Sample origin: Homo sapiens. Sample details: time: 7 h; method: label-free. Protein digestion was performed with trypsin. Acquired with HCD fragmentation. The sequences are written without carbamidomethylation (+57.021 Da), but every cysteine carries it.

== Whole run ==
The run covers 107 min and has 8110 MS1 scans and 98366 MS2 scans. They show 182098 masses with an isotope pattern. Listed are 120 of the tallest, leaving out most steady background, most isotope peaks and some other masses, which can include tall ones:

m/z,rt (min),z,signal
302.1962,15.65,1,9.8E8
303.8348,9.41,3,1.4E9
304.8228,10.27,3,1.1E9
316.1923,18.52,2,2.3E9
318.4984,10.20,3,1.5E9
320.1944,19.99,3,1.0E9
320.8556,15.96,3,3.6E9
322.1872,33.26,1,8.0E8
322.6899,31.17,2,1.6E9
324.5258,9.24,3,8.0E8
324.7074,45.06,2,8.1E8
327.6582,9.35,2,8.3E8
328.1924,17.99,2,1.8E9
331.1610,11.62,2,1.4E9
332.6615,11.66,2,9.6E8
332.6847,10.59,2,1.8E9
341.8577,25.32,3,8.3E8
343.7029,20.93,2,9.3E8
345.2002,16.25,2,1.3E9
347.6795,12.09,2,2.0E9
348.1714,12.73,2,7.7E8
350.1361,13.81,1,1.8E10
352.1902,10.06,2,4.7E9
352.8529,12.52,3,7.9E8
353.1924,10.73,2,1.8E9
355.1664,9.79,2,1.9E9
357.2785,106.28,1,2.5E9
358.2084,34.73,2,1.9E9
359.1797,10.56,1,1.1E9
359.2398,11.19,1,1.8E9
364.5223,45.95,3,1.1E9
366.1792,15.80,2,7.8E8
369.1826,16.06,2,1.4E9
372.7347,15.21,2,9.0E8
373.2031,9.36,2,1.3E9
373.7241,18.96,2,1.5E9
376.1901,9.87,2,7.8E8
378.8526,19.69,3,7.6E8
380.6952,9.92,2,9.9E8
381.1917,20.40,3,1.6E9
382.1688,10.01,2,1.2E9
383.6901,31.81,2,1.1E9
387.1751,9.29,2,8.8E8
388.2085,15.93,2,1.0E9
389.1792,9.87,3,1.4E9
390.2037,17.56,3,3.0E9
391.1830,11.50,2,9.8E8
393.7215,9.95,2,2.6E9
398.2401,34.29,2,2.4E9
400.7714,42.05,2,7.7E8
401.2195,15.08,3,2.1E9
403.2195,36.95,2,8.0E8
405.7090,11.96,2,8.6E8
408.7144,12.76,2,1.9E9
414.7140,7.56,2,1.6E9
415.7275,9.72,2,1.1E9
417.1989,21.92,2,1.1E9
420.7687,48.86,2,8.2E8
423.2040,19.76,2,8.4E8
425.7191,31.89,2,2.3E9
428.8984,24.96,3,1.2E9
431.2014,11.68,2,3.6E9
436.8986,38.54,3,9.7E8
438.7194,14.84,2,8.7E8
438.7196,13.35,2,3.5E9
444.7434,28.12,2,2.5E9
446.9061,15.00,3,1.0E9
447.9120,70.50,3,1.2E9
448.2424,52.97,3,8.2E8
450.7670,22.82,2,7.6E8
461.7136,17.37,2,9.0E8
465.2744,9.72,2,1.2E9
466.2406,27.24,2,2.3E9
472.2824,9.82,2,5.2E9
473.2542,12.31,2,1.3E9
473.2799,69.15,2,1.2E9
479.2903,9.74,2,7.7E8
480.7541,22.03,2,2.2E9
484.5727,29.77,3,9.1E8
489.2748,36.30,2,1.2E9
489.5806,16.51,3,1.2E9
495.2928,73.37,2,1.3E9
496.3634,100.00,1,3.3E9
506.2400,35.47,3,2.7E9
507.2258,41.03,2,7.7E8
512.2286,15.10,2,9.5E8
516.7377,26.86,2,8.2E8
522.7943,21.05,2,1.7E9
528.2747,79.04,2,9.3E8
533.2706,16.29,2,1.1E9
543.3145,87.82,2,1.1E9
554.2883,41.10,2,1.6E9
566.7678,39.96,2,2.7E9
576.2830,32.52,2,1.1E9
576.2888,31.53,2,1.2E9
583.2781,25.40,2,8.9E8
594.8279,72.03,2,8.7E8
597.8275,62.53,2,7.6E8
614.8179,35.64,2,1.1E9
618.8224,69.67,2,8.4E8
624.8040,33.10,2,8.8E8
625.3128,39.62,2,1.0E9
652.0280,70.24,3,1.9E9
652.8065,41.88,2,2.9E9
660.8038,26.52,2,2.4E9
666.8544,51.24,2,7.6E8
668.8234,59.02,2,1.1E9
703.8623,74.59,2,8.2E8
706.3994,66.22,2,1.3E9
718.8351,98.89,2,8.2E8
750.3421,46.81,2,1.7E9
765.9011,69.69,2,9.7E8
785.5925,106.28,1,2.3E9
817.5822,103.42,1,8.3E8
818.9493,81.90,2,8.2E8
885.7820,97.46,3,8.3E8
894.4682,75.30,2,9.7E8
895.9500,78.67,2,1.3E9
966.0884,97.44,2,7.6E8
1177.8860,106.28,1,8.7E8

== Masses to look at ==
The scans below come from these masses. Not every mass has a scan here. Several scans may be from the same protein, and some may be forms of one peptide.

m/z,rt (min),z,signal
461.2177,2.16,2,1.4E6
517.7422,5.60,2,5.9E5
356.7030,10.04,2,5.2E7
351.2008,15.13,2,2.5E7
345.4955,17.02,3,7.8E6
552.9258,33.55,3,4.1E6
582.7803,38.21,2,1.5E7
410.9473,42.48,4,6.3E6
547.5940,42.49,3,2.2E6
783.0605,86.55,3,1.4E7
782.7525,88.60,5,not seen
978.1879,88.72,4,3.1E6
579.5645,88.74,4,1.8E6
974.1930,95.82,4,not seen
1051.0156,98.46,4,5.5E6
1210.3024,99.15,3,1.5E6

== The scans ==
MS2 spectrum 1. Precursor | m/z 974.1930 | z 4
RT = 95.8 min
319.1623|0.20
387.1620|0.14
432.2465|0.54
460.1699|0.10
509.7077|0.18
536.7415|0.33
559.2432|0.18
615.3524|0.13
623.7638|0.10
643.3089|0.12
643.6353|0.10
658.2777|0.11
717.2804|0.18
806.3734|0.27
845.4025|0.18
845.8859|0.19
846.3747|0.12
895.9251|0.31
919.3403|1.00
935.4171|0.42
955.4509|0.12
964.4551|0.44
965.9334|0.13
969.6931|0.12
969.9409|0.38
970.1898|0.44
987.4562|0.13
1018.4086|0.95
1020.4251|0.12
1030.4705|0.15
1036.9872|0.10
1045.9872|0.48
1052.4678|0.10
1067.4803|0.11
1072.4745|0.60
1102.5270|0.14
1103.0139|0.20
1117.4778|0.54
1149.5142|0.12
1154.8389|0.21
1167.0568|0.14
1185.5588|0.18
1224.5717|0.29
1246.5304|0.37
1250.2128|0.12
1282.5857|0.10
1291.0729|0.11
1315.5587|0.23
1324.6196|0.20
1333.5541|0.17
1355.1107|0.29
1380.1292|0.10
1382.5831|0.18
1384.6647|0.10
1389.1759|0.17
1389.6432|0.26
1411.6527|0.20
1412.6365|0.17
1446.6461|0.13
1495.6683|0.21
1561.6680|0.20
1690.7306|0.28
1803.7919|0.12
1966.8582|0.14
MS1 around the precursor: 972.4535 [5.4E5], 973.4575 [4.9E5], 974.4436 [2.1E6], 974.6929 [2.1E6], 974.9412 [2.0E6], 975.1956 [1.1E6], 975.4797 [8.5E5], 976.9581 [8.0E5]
Fragment assignments:
319.16,y(3)+
387.16,b(3)+
432.25,y(4)+
460.17,b(8)++
509.71,b(9)++
536.74,y(9)++
559.24,b(10)++
623.76,b(11)++
643.31,y(17)+++
658.28,b(12)-H2O++
717.28,b(6)+
806.37,y(7)+
845.40,y(15)++
895.93,y(16)++
919.34,b(8)+
935.42,y(8)+
955.45,y(17)-H2O++
964.46,y(17)++
969.69,parent-H2O++++
969.94,parent-NH3++++
970.19,parent-NH3++++ isotope
1018.41,b(9)+
1036.99,y(18)-H2O++
1045.99,y(18)++
1052.47,b(18)++
1072.47,y(9)+
1102.53,y(19)++
1117.48,b(10)+
1154.84,b(30)+++
1167.06,y(20)++
1185.56,y(10)+
1224.57,y(21)++
1246.53,b(11)+
1291.07,b(23)++
1324.62,y(23)++
1333.55,b(12)+
1355.11,b(24)++
1380.13,y(24)-H2O++
1384.66,y(12)+
1411.65,b(25)++
1446.65,b(13)+
1561.67,b(14)+
1803.79,b(16)+
1966.86,b(17)+
Sequence: RDDSNESDVVESLDEIYHTGTFAQIHEMQDLGDK
How sure: 99%

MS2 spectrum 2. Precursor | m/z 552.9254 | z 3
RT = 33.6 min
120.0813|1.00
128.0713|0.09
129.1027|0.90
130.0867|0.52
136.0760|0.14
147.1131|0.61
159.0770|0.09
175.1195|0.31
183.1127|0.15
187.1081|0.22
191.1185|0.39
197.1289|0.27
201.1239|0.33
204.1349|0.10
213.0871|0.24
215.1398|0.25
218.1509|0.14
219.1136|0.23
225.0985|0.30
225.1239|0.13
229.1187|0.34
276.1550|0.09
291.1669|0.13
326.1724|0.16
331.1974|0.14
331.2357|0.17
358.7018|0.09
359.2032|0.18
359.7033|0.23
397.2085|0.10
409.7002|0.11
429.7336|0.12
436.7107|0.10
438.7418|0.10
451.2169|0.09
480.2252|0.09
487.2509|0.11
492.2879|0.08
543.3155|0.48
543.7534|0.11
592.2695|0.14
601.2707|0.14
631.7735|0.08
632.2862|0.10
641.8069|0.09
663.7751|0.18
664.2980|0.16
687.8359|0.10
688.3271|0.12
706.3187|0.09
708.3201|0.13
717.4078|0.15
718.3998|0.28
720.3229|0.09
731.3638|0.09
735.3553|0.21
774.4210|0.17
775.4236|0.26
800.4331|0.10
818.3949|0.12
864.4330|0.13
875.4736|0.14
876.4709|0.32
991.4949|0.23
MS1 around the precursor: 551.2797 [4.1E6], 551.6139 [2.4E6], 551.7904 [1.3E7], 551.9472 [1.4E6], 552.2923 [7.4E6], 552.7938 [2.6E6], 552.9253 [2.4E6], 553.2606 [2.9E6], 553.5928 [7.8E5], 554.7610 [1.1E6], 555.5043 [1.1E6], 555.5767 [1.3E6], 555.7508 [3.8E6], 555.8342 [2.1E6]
Fragment assignments:
120.08,imm. F
129.10,y(1)-H2O+
130.09,y(1)-NH3+
147.11,y(1)+
191.12,a(2)+
201.12,y(2)-NH3+
218.15,y(2)+
219.11,b(2)+
326.17,internal PDL
331.24,y(3)+
397.21,internal PDLA
451.22,y(11)+++
480.23,y(12)+++
543.32,y(5)+
663.78,b(11)++
720.32,b(12)++
Sequence: FASHCLM(+15.99)NHPDLAK
How sure: 90%

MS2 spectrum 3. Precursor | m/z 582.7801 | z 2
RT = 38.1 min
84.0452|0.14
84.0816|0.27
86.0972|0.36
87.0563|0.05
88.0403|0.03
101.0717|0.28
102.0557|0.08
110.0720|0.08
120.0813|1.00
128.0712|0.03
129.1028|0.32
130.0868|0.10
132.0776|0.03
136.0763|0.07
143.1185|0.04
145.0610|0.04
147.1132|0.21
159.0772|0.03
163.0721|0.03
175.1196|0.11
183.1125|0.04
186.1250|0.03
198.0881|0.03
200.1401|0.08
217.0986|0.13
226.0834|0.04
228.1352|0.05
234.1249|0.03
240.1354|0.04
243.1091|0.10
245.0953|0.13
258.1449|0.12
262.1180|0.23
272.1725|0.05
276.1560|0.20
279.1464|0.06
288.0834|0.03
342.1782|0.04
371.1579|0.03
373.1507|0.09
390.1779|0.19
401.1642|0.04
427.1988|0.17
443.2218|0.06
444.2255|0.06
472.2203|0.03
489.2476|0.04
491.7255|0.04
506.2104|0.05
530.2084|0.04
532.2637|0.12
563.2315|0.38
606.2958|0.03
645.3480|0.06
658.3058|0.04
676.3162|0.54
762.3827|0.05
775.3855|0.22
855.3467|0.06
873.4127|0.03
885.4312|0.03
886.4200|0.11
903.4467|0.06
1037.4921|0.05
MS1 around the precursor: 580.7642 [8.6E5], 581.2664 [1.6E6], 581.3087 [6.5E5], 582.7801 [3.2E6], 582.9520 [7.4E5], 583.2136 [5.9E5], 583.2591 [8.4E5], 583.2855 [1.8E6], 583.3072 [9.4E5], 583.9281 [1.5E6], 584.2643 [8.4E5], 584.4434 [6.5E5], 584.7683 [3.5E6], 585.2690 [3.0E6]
Fragment assignments:
84.05,imm. E-H2O
84.08,imm. K-NH3
86.10,imm. L/I
87.06,imm. N
88.04,imm. D
101.07,imm. Q
102.06,imm. E
120.08,imm. F
129.10,y(1)-H2O+
130.09,y(1)-NH3+
147.11,y(1)+
200.14,internal QV-CO
228.14,internal QV
234.12,a(2)+
243.11,internal NQ
245.10,b(2)-NH3+
258.14,y(2)-H2O+
262.12,b(2)+
276.16,y(2)+
288.08,internal GDD
342.18,internal NQV
373.15,b(3)-NH3+
390.18,b(3)+
401.16,internal LGDD
443.22,y(8)-H2O++
472.22,b(4)-NH3+
489.25,b(4)+
506.21,y(4)+
563.23,y(5)+
658.31,y(6)-H2O+
676.32,y(6)+
775.39,y(7)+
885.43,y(8)-H2O+
886.42,y(8)-NH3+
903.45,y(8)+
Sequence: FNQVLGDDEK
How sure: 99%

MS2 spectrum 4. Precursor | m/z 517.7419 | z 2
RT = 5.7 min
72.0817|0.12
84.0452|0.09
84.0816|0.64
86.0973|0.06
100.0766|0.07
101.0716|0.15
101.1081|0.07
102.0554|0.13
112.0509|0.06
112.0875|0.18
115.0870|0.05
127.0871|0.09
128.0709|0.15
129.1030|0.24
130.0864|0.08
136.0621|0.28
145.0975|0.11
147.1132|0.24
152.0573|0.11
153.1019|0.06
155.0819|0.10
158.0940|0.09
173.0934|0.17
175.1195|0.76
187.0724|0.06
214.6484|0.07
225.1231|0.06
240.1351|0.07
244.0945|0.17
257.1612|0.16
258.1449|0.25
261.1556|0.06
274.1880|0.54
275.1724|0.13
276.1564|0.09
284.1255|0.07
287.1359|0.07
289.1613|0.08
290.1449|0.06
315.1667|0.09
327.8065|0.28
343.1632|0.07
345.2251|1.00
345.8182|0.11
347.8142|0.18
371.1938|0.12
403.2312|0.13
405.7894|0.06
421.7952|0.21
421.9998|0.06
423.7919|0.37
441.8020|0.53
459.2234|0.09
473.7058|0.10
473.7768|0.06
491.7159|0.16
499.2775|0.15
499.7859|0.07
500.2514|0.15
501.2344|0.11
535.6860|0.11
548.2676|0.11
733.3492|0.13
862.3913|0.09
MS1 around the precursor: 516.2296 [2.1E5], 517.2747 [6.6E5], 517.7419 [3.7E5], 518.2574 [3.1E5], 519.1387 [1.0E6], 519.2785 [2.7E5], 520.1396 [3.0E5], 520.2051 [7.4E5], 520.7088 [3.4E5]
Fragment assignments:
84.05,imm. E-H2O
84.08,imm. K-NH3
101.07,imm. Q
101.11,imm. K
102.06,imm. E
129.10,y(1)-H2O+
130.09,y(1)-NH3+
145.10,a(2)+
147.11,y(1)+
155.08,b(2)-H2O+
173.09,b(2)+
257.16,y(2)-H2O+
258.14,y(2)-NH3+
275.17,y(2)+
284.13,b(3)-H2O+
473.71,y(9)-NH3++
548.27,y(5)+
733.35,y(7)+
862.39,y(8)+
Sequence: ATEGQGSEQK
How sure: 90%

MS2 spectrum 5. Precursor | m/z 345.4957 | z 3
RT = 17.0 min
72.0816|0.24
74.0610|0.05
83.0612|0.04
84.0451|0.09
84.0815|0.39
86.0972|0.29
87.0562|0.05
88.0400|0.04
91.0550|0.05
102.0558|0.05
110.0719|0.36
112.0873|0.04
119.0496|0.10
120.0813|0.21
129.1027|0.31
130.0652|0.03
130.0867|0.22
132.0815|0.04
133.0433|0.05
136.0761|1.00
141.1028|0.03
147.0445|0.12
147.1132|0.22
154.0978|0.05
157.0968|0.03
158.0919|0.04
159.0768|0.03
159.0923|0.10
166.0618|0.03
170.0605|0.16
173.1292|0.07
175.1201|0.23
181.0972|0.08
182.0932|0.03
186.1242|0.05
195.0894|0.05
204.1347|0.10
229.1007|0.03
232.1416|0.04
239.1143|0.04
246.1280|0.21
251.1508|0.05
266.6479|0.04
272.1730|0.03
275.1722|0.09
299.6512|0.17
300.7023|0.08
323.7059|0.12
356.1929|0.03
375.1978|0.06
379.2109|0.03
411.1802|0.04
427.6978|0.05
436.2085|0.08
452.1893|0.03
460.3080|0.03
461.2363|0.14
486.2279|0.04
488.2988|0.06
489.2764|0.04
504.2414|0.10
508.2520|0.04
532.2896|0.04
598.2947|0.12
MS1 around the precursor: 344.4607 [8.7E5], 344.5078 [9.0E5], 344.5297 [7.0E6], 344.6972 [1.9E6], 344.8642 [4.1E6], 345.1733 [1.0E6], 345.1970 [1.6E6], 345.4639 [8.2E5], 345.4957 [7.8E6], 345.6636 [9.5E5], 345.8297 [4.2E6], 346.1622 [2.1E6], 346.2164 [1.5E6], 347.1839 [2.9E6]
Fragment assignments:
74.06,y(1)++
84.05,imm. E-H2O
84.08,imm. K-NH3
86.10,imm. L/I
102.06,imm. E
110.07,imm. H
129.10,y(1)-H2O+
130.09,y(1)-NH3+
133.04,imm. C(cam)
136.08,imm. Y
147.11,y(1)+
186.12,y(2)-H2O+
195.09,internal HG
204.13,y(2)+
251.15,internal LH
275.17,y(3)+
299.65,y(6)++
356.19,y(7)++
411.18,internal CLH
427.70,y(8)-NH3++
436.21,y(8)++
461.24,y(5)+
598.29,y(6)+
Sequence: YCLHGEAGK
How sure: 99%

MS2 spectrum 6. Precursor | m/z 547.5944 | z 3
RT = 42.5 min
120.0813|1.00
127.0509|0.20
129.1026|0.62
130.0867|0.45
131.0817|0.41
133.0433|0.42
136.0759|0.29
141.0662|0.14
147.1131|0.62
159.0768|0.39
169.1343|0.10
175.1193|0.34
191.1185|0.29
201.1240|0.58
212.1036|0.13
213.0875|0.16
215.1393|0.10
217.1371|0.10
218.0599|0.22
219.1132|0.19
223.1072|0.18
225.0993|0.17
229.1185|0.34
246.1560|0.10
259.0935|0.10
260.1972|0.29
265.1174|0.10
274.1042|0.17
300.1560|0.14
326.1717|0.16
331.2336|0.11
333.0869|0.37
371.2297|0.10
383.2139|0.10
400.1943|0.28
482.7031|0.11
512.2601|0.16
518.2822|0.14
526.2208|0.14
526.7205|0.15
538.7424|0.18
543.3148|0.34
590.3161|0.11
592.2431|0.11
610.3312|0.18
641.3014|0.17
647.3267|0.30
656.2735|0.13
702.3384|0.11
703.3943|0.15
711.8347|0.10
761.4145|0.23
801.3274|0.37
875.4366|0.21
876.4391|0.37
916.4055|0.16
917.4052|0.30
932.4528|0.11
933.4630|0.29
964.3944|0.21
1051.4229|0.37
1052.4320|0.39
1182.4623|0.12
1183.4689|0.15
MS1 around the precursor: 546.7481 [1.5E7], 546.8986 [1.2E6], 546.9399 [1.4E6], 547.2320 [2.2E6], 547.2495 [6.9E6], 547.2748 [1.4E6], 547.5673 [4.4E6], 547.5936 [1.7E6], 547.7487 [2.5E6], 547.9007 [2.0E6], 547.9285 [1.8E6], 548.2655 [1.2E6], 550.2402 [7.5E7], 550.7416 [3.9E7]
Relative to scan 2, the neutral mass is about 15.99 Da lighter. Recurring here: that scan's b(2)+, y(1)+, y(3)+ and y(5)+.
Fragment assignments:
120.08,imm. F
129.10,y(1)-H2O+
130.09,y(1)-NH3+
133.04,imm. C(cam)
147.11,y(1)+
191.12,a(2)+
201.12,y(2)-NH3+
219.11,b(2)+
300.16,internal DLA
326.17,internal PDL
331.23,y(3)+
543.31,y(5)+
711.83,y(12)++
Sequence: FASHCLMNHPDLAK
How sure: 90%
Apparently also in the isolation window: ASADLMSYCEEHAR (3+, m/z 547.23): b(2)+ 159.08, y(1)+ 175.12, y(2)+ 246.16, y(3)+ 383.21, y(4)+ 512.26, y(5)+ 641.30, y(6)+ 801.33, y(7)+ 964.39, y(8)+ 1051.42, y(9)+ 1182.46

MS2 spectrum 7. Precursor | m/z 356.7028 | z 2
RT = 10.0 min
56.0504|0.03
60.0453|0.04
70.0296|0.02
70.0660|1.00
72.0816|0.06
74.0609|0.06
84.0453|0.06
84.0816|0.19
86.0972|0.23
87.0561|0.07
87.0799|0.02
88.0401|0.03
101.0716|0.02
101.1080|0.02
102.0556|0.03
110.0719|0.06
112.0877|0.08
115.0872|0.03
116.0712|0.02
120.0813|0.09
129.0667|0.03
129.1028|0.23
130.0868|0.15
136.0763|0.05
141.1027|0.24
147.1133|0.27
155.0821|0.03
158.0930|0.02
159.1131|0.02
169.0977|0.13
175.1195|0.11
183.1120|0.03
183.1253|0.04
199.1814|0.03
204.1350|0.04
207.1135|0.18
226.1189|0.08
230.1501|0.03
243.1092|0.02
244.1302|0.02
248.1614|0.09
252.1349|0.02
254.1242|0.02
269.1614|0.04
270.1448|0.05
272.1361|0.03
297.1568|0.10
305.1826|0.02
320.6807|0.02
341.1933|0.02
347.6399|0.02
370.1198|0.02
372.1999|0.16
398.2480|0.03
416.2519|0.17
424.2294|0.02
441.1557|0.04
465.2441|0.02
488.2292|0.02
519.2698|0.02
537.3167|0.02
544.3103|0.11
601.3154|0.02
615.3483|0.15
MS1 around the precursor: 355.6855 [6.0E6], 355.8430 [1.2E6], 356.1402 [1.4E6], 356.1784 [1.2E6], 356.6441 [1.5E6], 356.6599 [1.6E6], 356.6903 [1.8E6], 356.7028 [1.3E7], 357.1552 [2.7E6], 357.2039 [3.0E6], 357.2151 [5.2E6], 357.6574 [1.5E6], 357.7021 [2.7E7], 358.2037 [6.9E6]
Fragment assignments:
70.07,imm. P
74.06,imm. T
84.08,imm. K-NH3
101.07,internal AG-CO
101.11,imm. K
129.07,internal AG
129.10,y(1)-H2O+
130.09,y(1)-NH3+
141.10,a(2)+
147.11,y(1)+
169.10,b(2)+
226.12,b(3)+
230.15,y(2)-H2O+
248.16,y(2)+
252.13,internal PAT-H2O
269.16,a(4)+
270.14,internal PAT
297.16,b(4)+
416.25,y(4)+
465.24,b(6)+
544.31,y(6)+
615.35,y(7)+
Sequence: PAGAPATK
How sure: 80%
Not ruled out: QAPAPTK (prob. 15%)
The fragments do not clearly separate these candidates.

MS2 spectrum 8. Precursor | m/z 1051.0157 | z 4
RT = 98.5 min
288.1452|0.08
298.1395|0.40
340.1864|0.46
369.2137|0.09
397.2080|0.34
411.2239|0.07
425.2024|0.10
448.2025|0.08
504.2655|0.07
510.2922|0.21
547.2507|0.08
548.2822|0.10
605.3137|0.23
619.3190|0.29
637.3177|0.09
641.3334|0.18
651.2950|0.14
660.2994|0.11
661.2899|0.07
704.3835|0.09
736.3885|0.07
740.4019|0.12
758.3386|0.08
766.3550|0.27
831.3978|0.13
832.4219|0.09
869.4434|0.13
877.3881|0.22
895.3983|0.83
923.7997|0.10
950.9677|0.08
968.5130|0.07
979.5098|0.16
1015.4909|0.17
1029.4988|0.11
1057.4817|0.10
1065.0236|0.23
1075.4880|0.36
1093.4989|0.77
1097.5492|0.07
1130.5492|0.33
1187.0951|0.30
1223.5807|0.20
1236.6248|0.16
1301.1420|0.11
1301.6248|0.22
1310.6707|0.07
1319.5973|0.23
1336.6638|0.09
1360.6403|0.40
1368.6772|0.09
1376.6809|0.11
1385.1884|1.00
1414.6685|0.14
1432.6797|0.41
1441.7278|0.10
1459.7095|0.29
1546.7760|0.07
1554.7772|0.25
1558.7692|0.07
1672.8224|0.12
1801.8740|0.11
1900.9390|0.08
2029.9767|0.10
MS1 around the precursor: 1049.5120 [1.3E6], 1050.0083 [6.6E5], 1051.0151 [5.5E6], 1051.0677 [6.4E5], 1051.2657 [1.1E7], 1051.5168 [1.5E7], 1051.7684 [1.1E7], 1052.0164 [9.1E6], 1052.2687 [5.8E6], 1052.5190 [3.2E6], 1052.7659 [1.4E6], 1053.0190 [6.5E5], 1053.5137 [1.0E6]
Fragment assignments:
288.15,b(3)-H2O+
298.14,internal PAE
340.19,internal PEL
397.21,internal PAEV
411.22,internal PAEL
425.20,internal EPTP
448.20,b(8)++
504.27,y(4)+
510.29,internal PAEVL
547.25,b(10)++
548.28,b(5)+
605.31,y(5)+
619.32,b(6)+
637.32,internal PELPAE
641.33,internal PAEVLM
651.30,b(12)-H2O++
660.30,b(12)++
704.38,y(6)+
766.36,b(7)+
831.40,b(8)-CH4SO+
877.39,b(8)-H2O+
895.40,b(8)+
923.80,y(24)+++
950.97,y(16)++
979.51,y(8)+
1015.49,y(17)++
1029.50,b(10)-CH4SO+
1065.02,y(18)++
1075.49,b(10)-H2O+
1093.50,b(10)+
1130.55,y(19)++
1187.10,y(20)++
1223.58,y(10)+
1236.62,y(21)++
1301.14,y(22)++
1319.60,b(12)+
1336.66,y(23)++
1360.64,y(11)+
1368.68,b(13)-CH4SO+
1376.68,y(24)-NH3++
1385.19,y(24)++
1414.67,b(13)-H2O+
1432.68,b(13)+
1441.73,y(25)++
1459.71,y(12)+
1554.78,y(27)++
1558.77,y(13)+
1672.82,y(14)+
1801.87,y(15)+
1900.94,y(16)+
2029.98,y(17)+
Sequence: HPAELAM(+15.99)EPTPELPAEVLMVEVENVVHEDFQVTEEVK
How sure: 99%

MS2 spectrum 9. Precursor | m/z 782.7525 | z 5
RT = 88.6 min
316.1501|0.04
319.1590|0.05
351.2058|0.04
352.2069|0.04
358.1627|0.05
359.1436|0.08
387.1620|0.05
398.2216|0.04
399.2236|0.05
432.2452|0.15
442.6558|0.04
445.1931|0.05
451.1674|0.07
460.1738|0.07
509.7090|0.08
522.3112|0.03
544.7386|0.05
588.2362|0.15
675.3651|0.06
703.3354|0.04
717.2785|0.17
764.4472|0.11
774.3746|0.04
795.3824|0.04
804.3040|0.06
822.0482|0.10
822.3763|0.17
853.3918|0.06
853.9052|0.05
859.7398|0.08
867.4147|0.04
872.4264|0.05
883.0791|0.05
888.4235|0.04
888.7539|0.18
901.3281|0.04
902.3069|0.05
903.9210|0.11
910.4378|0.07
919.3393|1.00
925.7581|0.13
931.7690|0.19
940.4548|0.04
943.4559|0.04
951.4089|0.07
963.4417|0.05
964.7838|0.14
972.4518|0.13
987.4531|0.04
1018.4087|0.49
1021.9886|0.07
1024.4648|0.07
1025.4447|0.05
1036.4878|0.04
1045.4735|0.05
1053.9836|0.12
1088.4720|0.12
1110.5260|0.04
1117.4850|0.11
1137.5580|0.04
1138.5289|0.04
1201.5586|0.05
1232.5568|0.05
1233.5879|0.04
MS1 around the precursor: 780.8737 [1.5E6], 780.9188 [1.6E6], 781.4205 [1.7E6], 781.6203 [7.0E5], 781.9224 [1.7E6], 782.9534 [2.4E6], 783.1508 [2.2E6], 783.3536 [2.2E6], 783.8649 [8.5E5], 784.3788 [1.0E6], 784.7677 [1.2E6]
Compared with scan 1, the neutral mass is about 15.98 Da heavier. Recurring here: that scan's b(6)+, b(8)+, b(8)++, b(9)+, b(9)++, b(10)+, y(3)+ and y(4)+. Shifted by that mass, divided by the ion's charge: that scan's y(8)+ to 951.41, y(9)+ to 1088.47, y(9)++ to 544.74, y(10)+ to 1201.56, y(15)++ to 853.39.
Fragment assignments:
316.15,internal VES
319.16,y(3)+
358.16,internal LDE
359.14,b(6)++
387.16,b(3)+
432.25,y(4)+
445.19,internal ESLD
451.17,b(8)-H2O++
460.17,b(8)++
509.71,b(9)++
544.74,y(9)++
588.24,b(5)+
717.28,b(6)+
774.37,y(13)++
804.30,b(7)+
822.05,y(21)+++
822.38,y(7)+
853.39,y(15)++
859.74,y(22)+++
888.75,y(23)+++
901.33,b(8)-H2O+
902.31,b(8)-NH3+
903.92,y(16)++
919.34,b(8)+
931.77,y(24)+++
940.45,y(17)-CH4SO++
951.41,y(8)+
963.44,y(17)-H2O++
964.78,y(25)+++
972.45,y(17)++
1018.41,b(9)+
1021.99,y(18)-CH4SO++
1024.46,y(9)-CH4SO+
1045.47,y(18)-NH3++
1053.98,y(18)++
1088.47,y(9)+
1110.53,y(19)++
1117.49,b(10)+
1137.56,y(10)-CH4SO+
1201.56,y(10)+
1232.56,y(21)++
Sequence: RDDSNESDVVESLDEIYHTGTFAQIHEM(+15.99)QDLGDK
How sure: 99%

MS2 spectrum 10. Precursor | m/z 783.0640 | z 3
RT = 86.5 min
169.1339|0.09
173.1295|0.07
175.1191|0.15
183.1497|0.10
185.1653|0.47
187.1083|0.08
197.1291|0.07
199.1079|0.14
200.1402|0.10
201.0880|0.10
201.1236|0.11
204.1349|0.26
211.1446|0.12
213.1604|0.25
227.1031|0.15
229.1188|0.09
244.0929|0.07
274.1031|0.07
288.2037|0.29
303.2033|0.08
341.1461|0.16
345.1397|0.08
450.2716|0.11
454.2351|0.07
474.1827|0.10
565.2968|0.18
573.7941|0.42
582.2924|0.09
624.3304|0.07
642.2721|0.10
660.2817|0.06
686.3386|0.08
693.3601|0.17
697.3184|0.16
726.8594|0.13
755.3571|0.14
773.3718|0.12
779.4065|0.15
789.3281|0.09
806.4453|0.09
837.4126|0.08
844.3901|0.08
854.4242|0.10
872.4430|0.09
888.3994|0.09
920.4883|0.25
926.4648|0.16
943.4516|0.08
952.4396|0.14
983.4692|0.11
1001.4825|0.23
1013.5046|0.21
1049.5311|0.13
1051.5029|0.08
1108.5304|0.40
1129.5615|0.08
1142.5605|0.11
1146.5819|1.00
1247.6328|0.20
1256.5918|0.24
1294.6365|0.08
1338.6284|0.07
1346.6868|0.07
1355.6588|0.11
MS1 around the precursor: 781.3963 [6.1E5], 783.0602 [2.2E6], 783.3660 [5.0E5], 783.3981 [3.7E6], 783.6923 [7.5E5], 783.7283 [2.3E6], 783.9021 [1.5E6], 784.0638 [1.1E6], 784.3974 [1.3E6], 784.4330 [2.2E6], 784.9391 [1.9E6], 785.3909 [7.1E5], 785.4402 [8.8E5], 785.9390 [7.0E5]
Fragment assignments:
173.13,internal VT-CO
185.17,a(2)+
187.11,y(2)-NH3+
199.11,internal TP
201.09,internal EA
201.12,internal VT
204.13,y(2)+
213.16,b(2)+
227.10,internal PE
229.12,internal VE
244.09,internal EN
274.10,internal SGE
303.20,y(3)+
341.15,internal PEN
345.14,internal SGEA
450.27,y(4)+
454.24,internal PENL
565.30,y(5)+
573.79,y(10)++
582.29,internal PENLQ
686.34,b(7)+
693.36,y(6)+
697.32,internal PENLQD
755.36,b(8)-H2O+
773.37,b(8)+
806.45,y(7)+
854.42,b(9)-H2O+
872.44,b(9)+
920.49,y(8)+
983.47,b(10)-H2O+
1001.48,b(10)+
1049.53,y(9)+
1129.56,y(10)-NH3+
1146.58,y(10)+
1247.63,y(11)+
Sequence: IVSGEAESVEVTPENLQDFVGK
How sure: 99%

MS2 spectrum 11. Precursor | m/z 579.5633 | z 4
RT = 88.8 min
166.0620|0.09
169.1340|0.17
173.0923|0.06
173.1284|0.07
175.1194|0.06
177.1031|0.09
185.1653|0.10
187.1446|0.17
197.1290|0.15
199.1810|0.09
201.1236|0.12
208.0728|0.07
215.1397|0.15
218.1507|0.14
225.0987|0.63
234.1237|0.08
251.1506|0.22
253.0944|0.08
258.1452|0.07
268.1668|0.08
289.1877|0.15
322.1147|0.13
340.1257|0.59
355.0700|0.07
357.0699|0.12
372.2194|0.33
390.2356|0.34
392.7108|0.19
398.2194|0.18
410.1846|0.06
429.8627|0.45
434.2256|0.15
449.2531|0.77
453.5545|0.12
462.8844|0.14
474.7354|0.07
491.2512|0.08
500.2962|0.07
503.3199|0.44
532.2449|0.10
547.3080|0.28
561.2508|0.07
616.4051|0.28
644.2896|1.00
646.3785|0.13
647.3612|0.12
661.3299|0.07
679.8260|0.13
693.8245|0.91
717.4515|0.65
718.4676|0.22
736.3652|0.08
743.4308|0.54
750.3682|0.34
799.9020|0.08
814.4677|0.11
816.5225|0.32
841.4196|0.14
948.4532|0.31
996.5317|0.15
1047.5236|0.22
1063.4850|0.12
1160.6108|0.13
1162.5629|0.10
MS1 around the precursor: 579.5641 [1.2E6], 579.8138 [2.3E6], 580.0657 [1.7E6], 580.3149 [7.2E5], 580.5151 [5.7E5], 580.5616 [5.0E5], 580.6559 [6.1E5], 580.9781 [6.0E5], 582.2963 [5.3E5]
Fragment assignments:
173.09,internal TA
187.14,internal TI-CO
197.13,internal TI-H2O
201.12,y(2)-NH3+
215.14,internal TI
218.15,y(2)+
225.10,b(2)+
253.09,internal HD
289.19,y(3)+
322.11,b(3)-H2O+
340.13,b(3)+
390.24,y(4)+
429.86,b(11)+++
462.88,b(12)+++
503.32,y(5)+
616.41,y(6)+
644.29,b(11)++
693.82,b(12)++
717.45,y(7)+
750.37,b(13)++
799.90,b(14)++
816.52,y(8)+
841.42,b(15)-H2O++
Sequence: SHDPEEAIRHDVIVTIITAAK
How sure: 99%

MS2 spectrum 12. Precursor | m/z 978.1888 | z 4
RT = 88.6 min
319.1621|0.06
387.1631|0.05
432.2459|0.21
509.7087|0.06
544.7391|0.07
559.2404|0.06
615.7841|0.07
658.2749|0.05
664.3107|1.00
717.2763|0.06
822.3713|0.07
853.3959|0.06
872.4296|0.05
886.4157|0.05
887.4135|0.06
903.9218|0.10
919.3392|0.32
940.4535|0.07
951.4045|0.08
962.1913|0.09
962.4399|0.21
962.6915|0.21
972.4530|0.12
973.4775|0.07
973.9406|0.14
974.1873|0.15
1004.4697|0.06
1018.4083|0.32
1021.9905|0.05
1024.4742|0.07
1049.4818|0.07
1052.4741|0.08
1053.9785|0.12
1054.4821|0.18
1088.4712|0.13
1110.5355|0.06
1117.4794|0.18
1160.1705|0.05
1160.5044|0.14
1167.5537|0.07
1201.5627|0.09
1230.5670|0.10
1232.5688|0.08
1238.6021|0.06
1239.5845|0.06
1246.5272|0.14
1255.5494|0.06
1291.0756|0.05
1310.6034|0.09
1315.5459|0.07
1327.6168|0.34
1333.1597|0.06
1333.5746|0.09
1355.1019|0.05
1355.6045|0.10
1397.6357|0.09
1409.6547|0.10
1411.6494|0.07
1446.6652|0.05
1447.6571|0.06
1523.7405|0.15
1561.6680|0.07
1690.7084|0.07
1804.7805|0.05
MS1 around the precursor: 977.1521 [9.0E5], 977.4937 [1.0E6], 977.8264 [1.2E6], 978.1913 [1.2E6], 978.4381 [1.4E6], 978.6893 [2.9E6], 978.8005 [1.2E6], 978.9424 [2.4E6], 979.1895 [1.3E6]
Same neutral mass as scan 9, at another charge and at about the same time. Shared peaks include scan 9's y(9)++, y(10)+, y(15)++, y(16)++, y(17)++, y(18)++, y(19)++ and y(21)++.
Fragment assignments:
319.16,y(3)+
387.16,b(3)+
432.25,y(4)+
509.71,b(9)++
544.74,y(9)++
559.24,b(10)++
658.27,b(12)-H2O++
717.28,b(6)+
822.37,y(7)+
853.40,y(15)++
887.41,y(8)-CH4SO+
903.92,y(16)++
919.34,b(8)+
940.45,y(17)-CH4SO++
951.40,y(8)+
962.19,parent-CH4SO++++
962.44,parent-CH4SO++++ isotope
962.69,parent-CH4SO++++ 2nd isotope
972.45,y(17)++
973.94,parent-NH3++++
974.19,parent-NH3++++ isotope
1018.41,b(9)+
1021.99,y(18)-CH4SO++
1024.47,y(9)-CH4SO+
1052.47,b(18)++
1053.98,y(18)++
1054.48,y(18)++ isotope
1088.47,y(9)+
1110.54,y(19)++
1117.48,b(10)+
1160.17,b(30)+++
1160.50,b(30)+++ isotope
1201.56,y(10)+
1232.57,y(21)++
1246.53,b(11)+
1255.55,b(22)++
1291.08,b(23)++
1315.55,b(12)-H2O+
1333.57,b(12)+
1355.10,b(24)++
1355.60,b(24)++ isotope
1411.65,b(25)++
1446.67,y(25)++
1561.67,b(14)+
1690.71,b(15)+
Sequence: RDDSNESDVVESLDEIYHTGTFAQIHEM(+15.99)QDLGDK
How sure: 99%
Apparently also in the isolation window: LLSQEEGEYFNVPVPPEGSEANEELR (3+, m/z 978.14): b(8)+ 886.42, y(9)+ 1004.47, b(9)+ 1049.48, y(11)+ 1230.57, y(12)+ 1327.62, b(12)+ 1409.65, y(14)+ 1523.74

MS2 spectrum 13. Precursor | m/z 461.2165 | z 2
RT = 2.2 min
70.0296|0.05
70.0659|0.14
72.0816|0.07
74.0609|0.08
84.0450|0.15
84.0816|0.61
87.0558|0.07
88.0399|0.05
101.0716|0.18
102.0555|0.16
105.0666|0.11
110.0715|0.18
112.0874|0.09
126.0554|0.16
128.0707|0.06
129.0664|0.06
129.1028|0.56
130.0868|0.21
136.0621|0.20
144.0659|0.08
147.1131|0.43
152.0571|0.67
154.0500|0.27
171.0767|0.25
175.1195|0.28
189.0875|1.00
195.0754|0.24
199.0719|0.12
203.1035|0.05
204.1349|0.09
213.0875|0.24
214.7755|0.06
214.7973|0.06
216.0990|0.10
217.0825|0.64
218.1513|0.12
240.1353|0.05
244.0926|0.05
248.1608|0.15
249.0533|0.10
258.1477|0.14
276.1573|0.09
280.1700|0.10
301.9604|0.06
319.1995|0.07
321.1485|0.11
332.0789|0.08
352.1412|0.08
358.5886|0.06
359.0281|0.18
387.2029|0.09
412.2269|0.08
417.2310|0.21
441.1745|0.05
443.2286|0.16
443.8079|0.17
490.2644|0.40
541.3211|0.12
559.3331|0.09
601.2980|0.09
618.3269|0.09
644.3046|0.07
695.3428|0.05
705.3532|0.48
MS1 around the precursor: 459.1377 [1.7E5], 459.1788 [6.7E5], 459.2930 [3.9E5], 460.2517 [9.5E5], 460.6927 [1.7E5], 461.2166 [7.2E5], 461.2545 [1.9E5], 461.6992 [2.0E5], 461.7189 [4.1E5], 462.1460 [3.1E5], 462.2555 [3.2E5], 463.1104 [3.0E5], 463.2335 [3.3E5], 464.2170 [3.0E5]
Fragment assignments:
74.06,imm. T
84.05,imm. E-H2O
84.08,imm. K-NH3
87.06,imm. N
101.07,imm. Q
102.06,imm. E
129.10,y(1)-H2O+
130.09,y(1)-NH3+
147.11,y(1)+
189.09,a(2)+
199.07,b(2)-H2O+
217.08,b(2)+
248.16,y(2)+
319.20,y(3)+
490.26,y(5)+
601.30,y(6)-NH3+
618.33,y(6)+
705.35,y(7)+
Sequence: SESQGNATK
How sure: 99%

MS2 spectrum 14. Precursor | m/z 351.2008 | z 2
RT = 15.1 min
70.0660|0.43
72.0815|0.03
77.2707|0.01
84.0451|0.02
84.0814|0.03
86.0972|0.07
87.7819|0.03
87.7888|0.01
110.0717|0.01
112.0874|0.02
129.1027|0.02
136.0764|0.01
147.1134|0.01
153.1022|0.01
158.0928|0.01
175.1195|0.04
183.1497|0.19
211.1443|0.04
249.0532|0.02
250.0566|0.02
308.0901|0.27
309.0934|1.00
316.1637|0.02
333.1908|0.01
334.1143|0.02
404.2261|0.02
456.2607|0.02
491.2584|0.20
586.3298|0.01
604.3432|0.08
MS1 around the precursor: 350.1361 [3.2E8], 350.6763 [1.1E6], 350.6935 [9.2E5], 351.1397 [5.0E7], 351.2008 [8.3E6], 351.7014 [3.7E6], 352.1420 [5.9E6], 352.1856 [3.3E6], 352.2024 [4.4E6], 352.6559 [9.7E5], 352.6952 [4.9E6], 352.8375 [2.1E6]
Fragment assignments:
70.07,imm. P
86.10,imm. L/I
112.09,imm. R-NH3
158.09,y(1)-NH3+
175.12,y(1)+
183.15,a(2)+
211.14,b(2)+
316.16,y(3)-NH3+
333.19,y(3)+
404.23,y(4)+
491.26,y(5)+
586.33,y(6)-H2O+
604.34,y(6)+
Sequence: PLSATGR
How sure: 99%

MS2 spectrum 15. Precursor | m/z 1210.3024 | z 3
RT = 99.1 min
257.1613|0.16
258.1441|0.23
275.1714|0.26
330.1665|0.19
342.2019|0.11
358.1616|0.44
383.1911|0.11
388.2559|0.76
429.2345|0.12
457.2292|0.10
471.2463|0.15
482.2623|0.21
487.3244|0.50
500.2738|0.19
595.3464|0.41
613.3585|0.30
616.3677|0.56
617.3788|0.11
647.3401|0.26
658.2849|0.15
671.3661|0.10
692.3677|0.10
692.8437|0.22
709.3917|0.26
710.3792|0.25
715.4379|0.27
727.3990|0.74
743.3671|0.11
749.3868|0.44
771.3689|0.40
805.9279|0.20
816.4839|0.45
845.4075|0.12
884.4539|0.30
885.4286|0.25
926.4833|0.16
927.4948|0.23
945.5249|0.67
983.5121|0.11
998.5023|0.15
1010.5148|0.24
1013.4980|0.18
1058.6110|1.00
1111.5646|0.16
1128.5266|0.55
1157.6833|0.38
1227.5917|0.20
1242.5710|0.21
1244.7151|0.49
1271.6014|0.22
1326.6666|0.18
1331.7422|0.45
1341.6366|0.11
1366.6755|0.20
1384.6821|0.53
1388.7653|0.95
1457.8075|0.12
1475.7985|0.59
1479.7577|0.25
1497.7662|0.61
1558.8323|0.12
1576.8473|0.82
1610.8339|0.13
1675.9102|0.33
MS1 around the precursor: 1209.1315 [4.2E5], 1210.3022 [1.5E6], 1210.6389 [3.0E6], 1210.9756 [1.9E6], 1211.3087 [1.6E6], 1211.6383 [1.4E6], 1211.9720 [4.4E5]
Fragment assignments:
257.16,y(2)-H2O+
258.14,y(2)-NH3+
275.17,y(2)+
330.17,internal ETV
342.20,b(3)+
358.16,internal IED
388.26,y(3)+
429.23,internal SVLE
457.23,internal IEDV
471.25,internal IIED
482.26,b(5)-H2O+
487.32,y(4)+
500.27,b(5)+
595.35,b(6)-H2O+
613.36,b(6)+
616.37,y(5)+
658.28,internal PGETCL
709.39,b(7)-H2O+
710.38,b(7)-NH3+
715.44,y(6)+
727.40,b(7)+
816.48,y(7)+
945.52,y(8)+
1010.51,b(10)+
1058.61,y(9)+
1111.56,b(11)+
1157.68,y(10)+
1244.72,y(11)+
1271.60,b(12)+
1331.74,y(12)+
1366.68,b(13)-H2O+
1384.68,b(13)+
1388.77,y(13)+
1475.80,y(14)+
1479.76,b(14)-H2O+
1497.77,b(14)+
1558.83,y(15)-H2O+
1576.85,y(15)+
1610.83,b(15)+
1675.91,y(16)+
Sequence: LVEGTINPGETCLIIEDVVTSGSSVLETVEVLQK
How sure: 99%

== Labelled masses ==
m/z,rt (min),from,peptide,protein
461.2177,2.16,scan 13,SESQGNATK,PDS5A
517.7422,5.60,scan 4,ATEGQGSEQK,"SERPINC1 of Bos taurus, a contaminant"
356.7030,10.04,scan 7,PAGAPATK (uncertain),-
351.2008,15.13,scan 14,PLSATGR,PDS5A
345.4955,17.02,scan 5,YCLHGEAGK,PDS5A
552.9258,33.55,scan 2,FASHCLM(+15.99)NHPDLAK,PDS5A (or a close relative)
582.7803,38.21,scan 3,FNQVLGDDEK,PDS5A
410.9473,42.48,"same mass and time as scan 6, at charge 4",FASHCLMNHPDLAK,PDS5A (or a close relative)
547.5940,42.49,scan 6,FASHCLMNHPDLAK,PDS5A (or a close relative)
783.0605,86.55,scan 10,IVSGEAESVEVTPENLQDFVGK,LONP1
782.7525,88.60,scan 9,RDDSNESDVVESLDEIYHTGTFAQIHEM(+15.99)QDLGDK,LONP1
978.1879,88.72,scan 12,RDDSNESDVVESLDEIYHTGTFAQIHEM(+15.99)QDLGDK,LONP1
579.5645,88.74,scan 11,SHDPEEAIRHDVIVTIITAAK,PDS5A
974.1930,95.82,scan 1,RDDSNESDVVESLDEIYHTGTFAQIHEMQDLGDK,LONP1
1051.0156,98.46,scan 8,HPAELAM(+15.99)EPTPELPAEVLMVEVENVVHEDFQVTEEVK,LONP1
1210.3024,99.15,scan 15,LVEGTINPGETCLIIEDVVTSGSSVLETVEVLQK,UMPS

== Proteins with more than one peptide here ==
- Scans 1, 8, 9, 10 and 12: 3 peptides of Lon protease homolog, mitochondrial (LONP1, P36776). These scans cover residues 170-203, 254-290 and 727-748 of its 959 residues.
- Scans 2, 3, 5, 6, 11, 13 and 14: 6 peptides of Sister chromatid cohesion protein PDS5 homolog A (PDS5A, Q29RF7). These scans cover residues 346-359, 369-389, 429-437, 559-568, 1147-1153 and 1276-1284 of its 1337 residues. 1 of the peptides could also come from a close relative.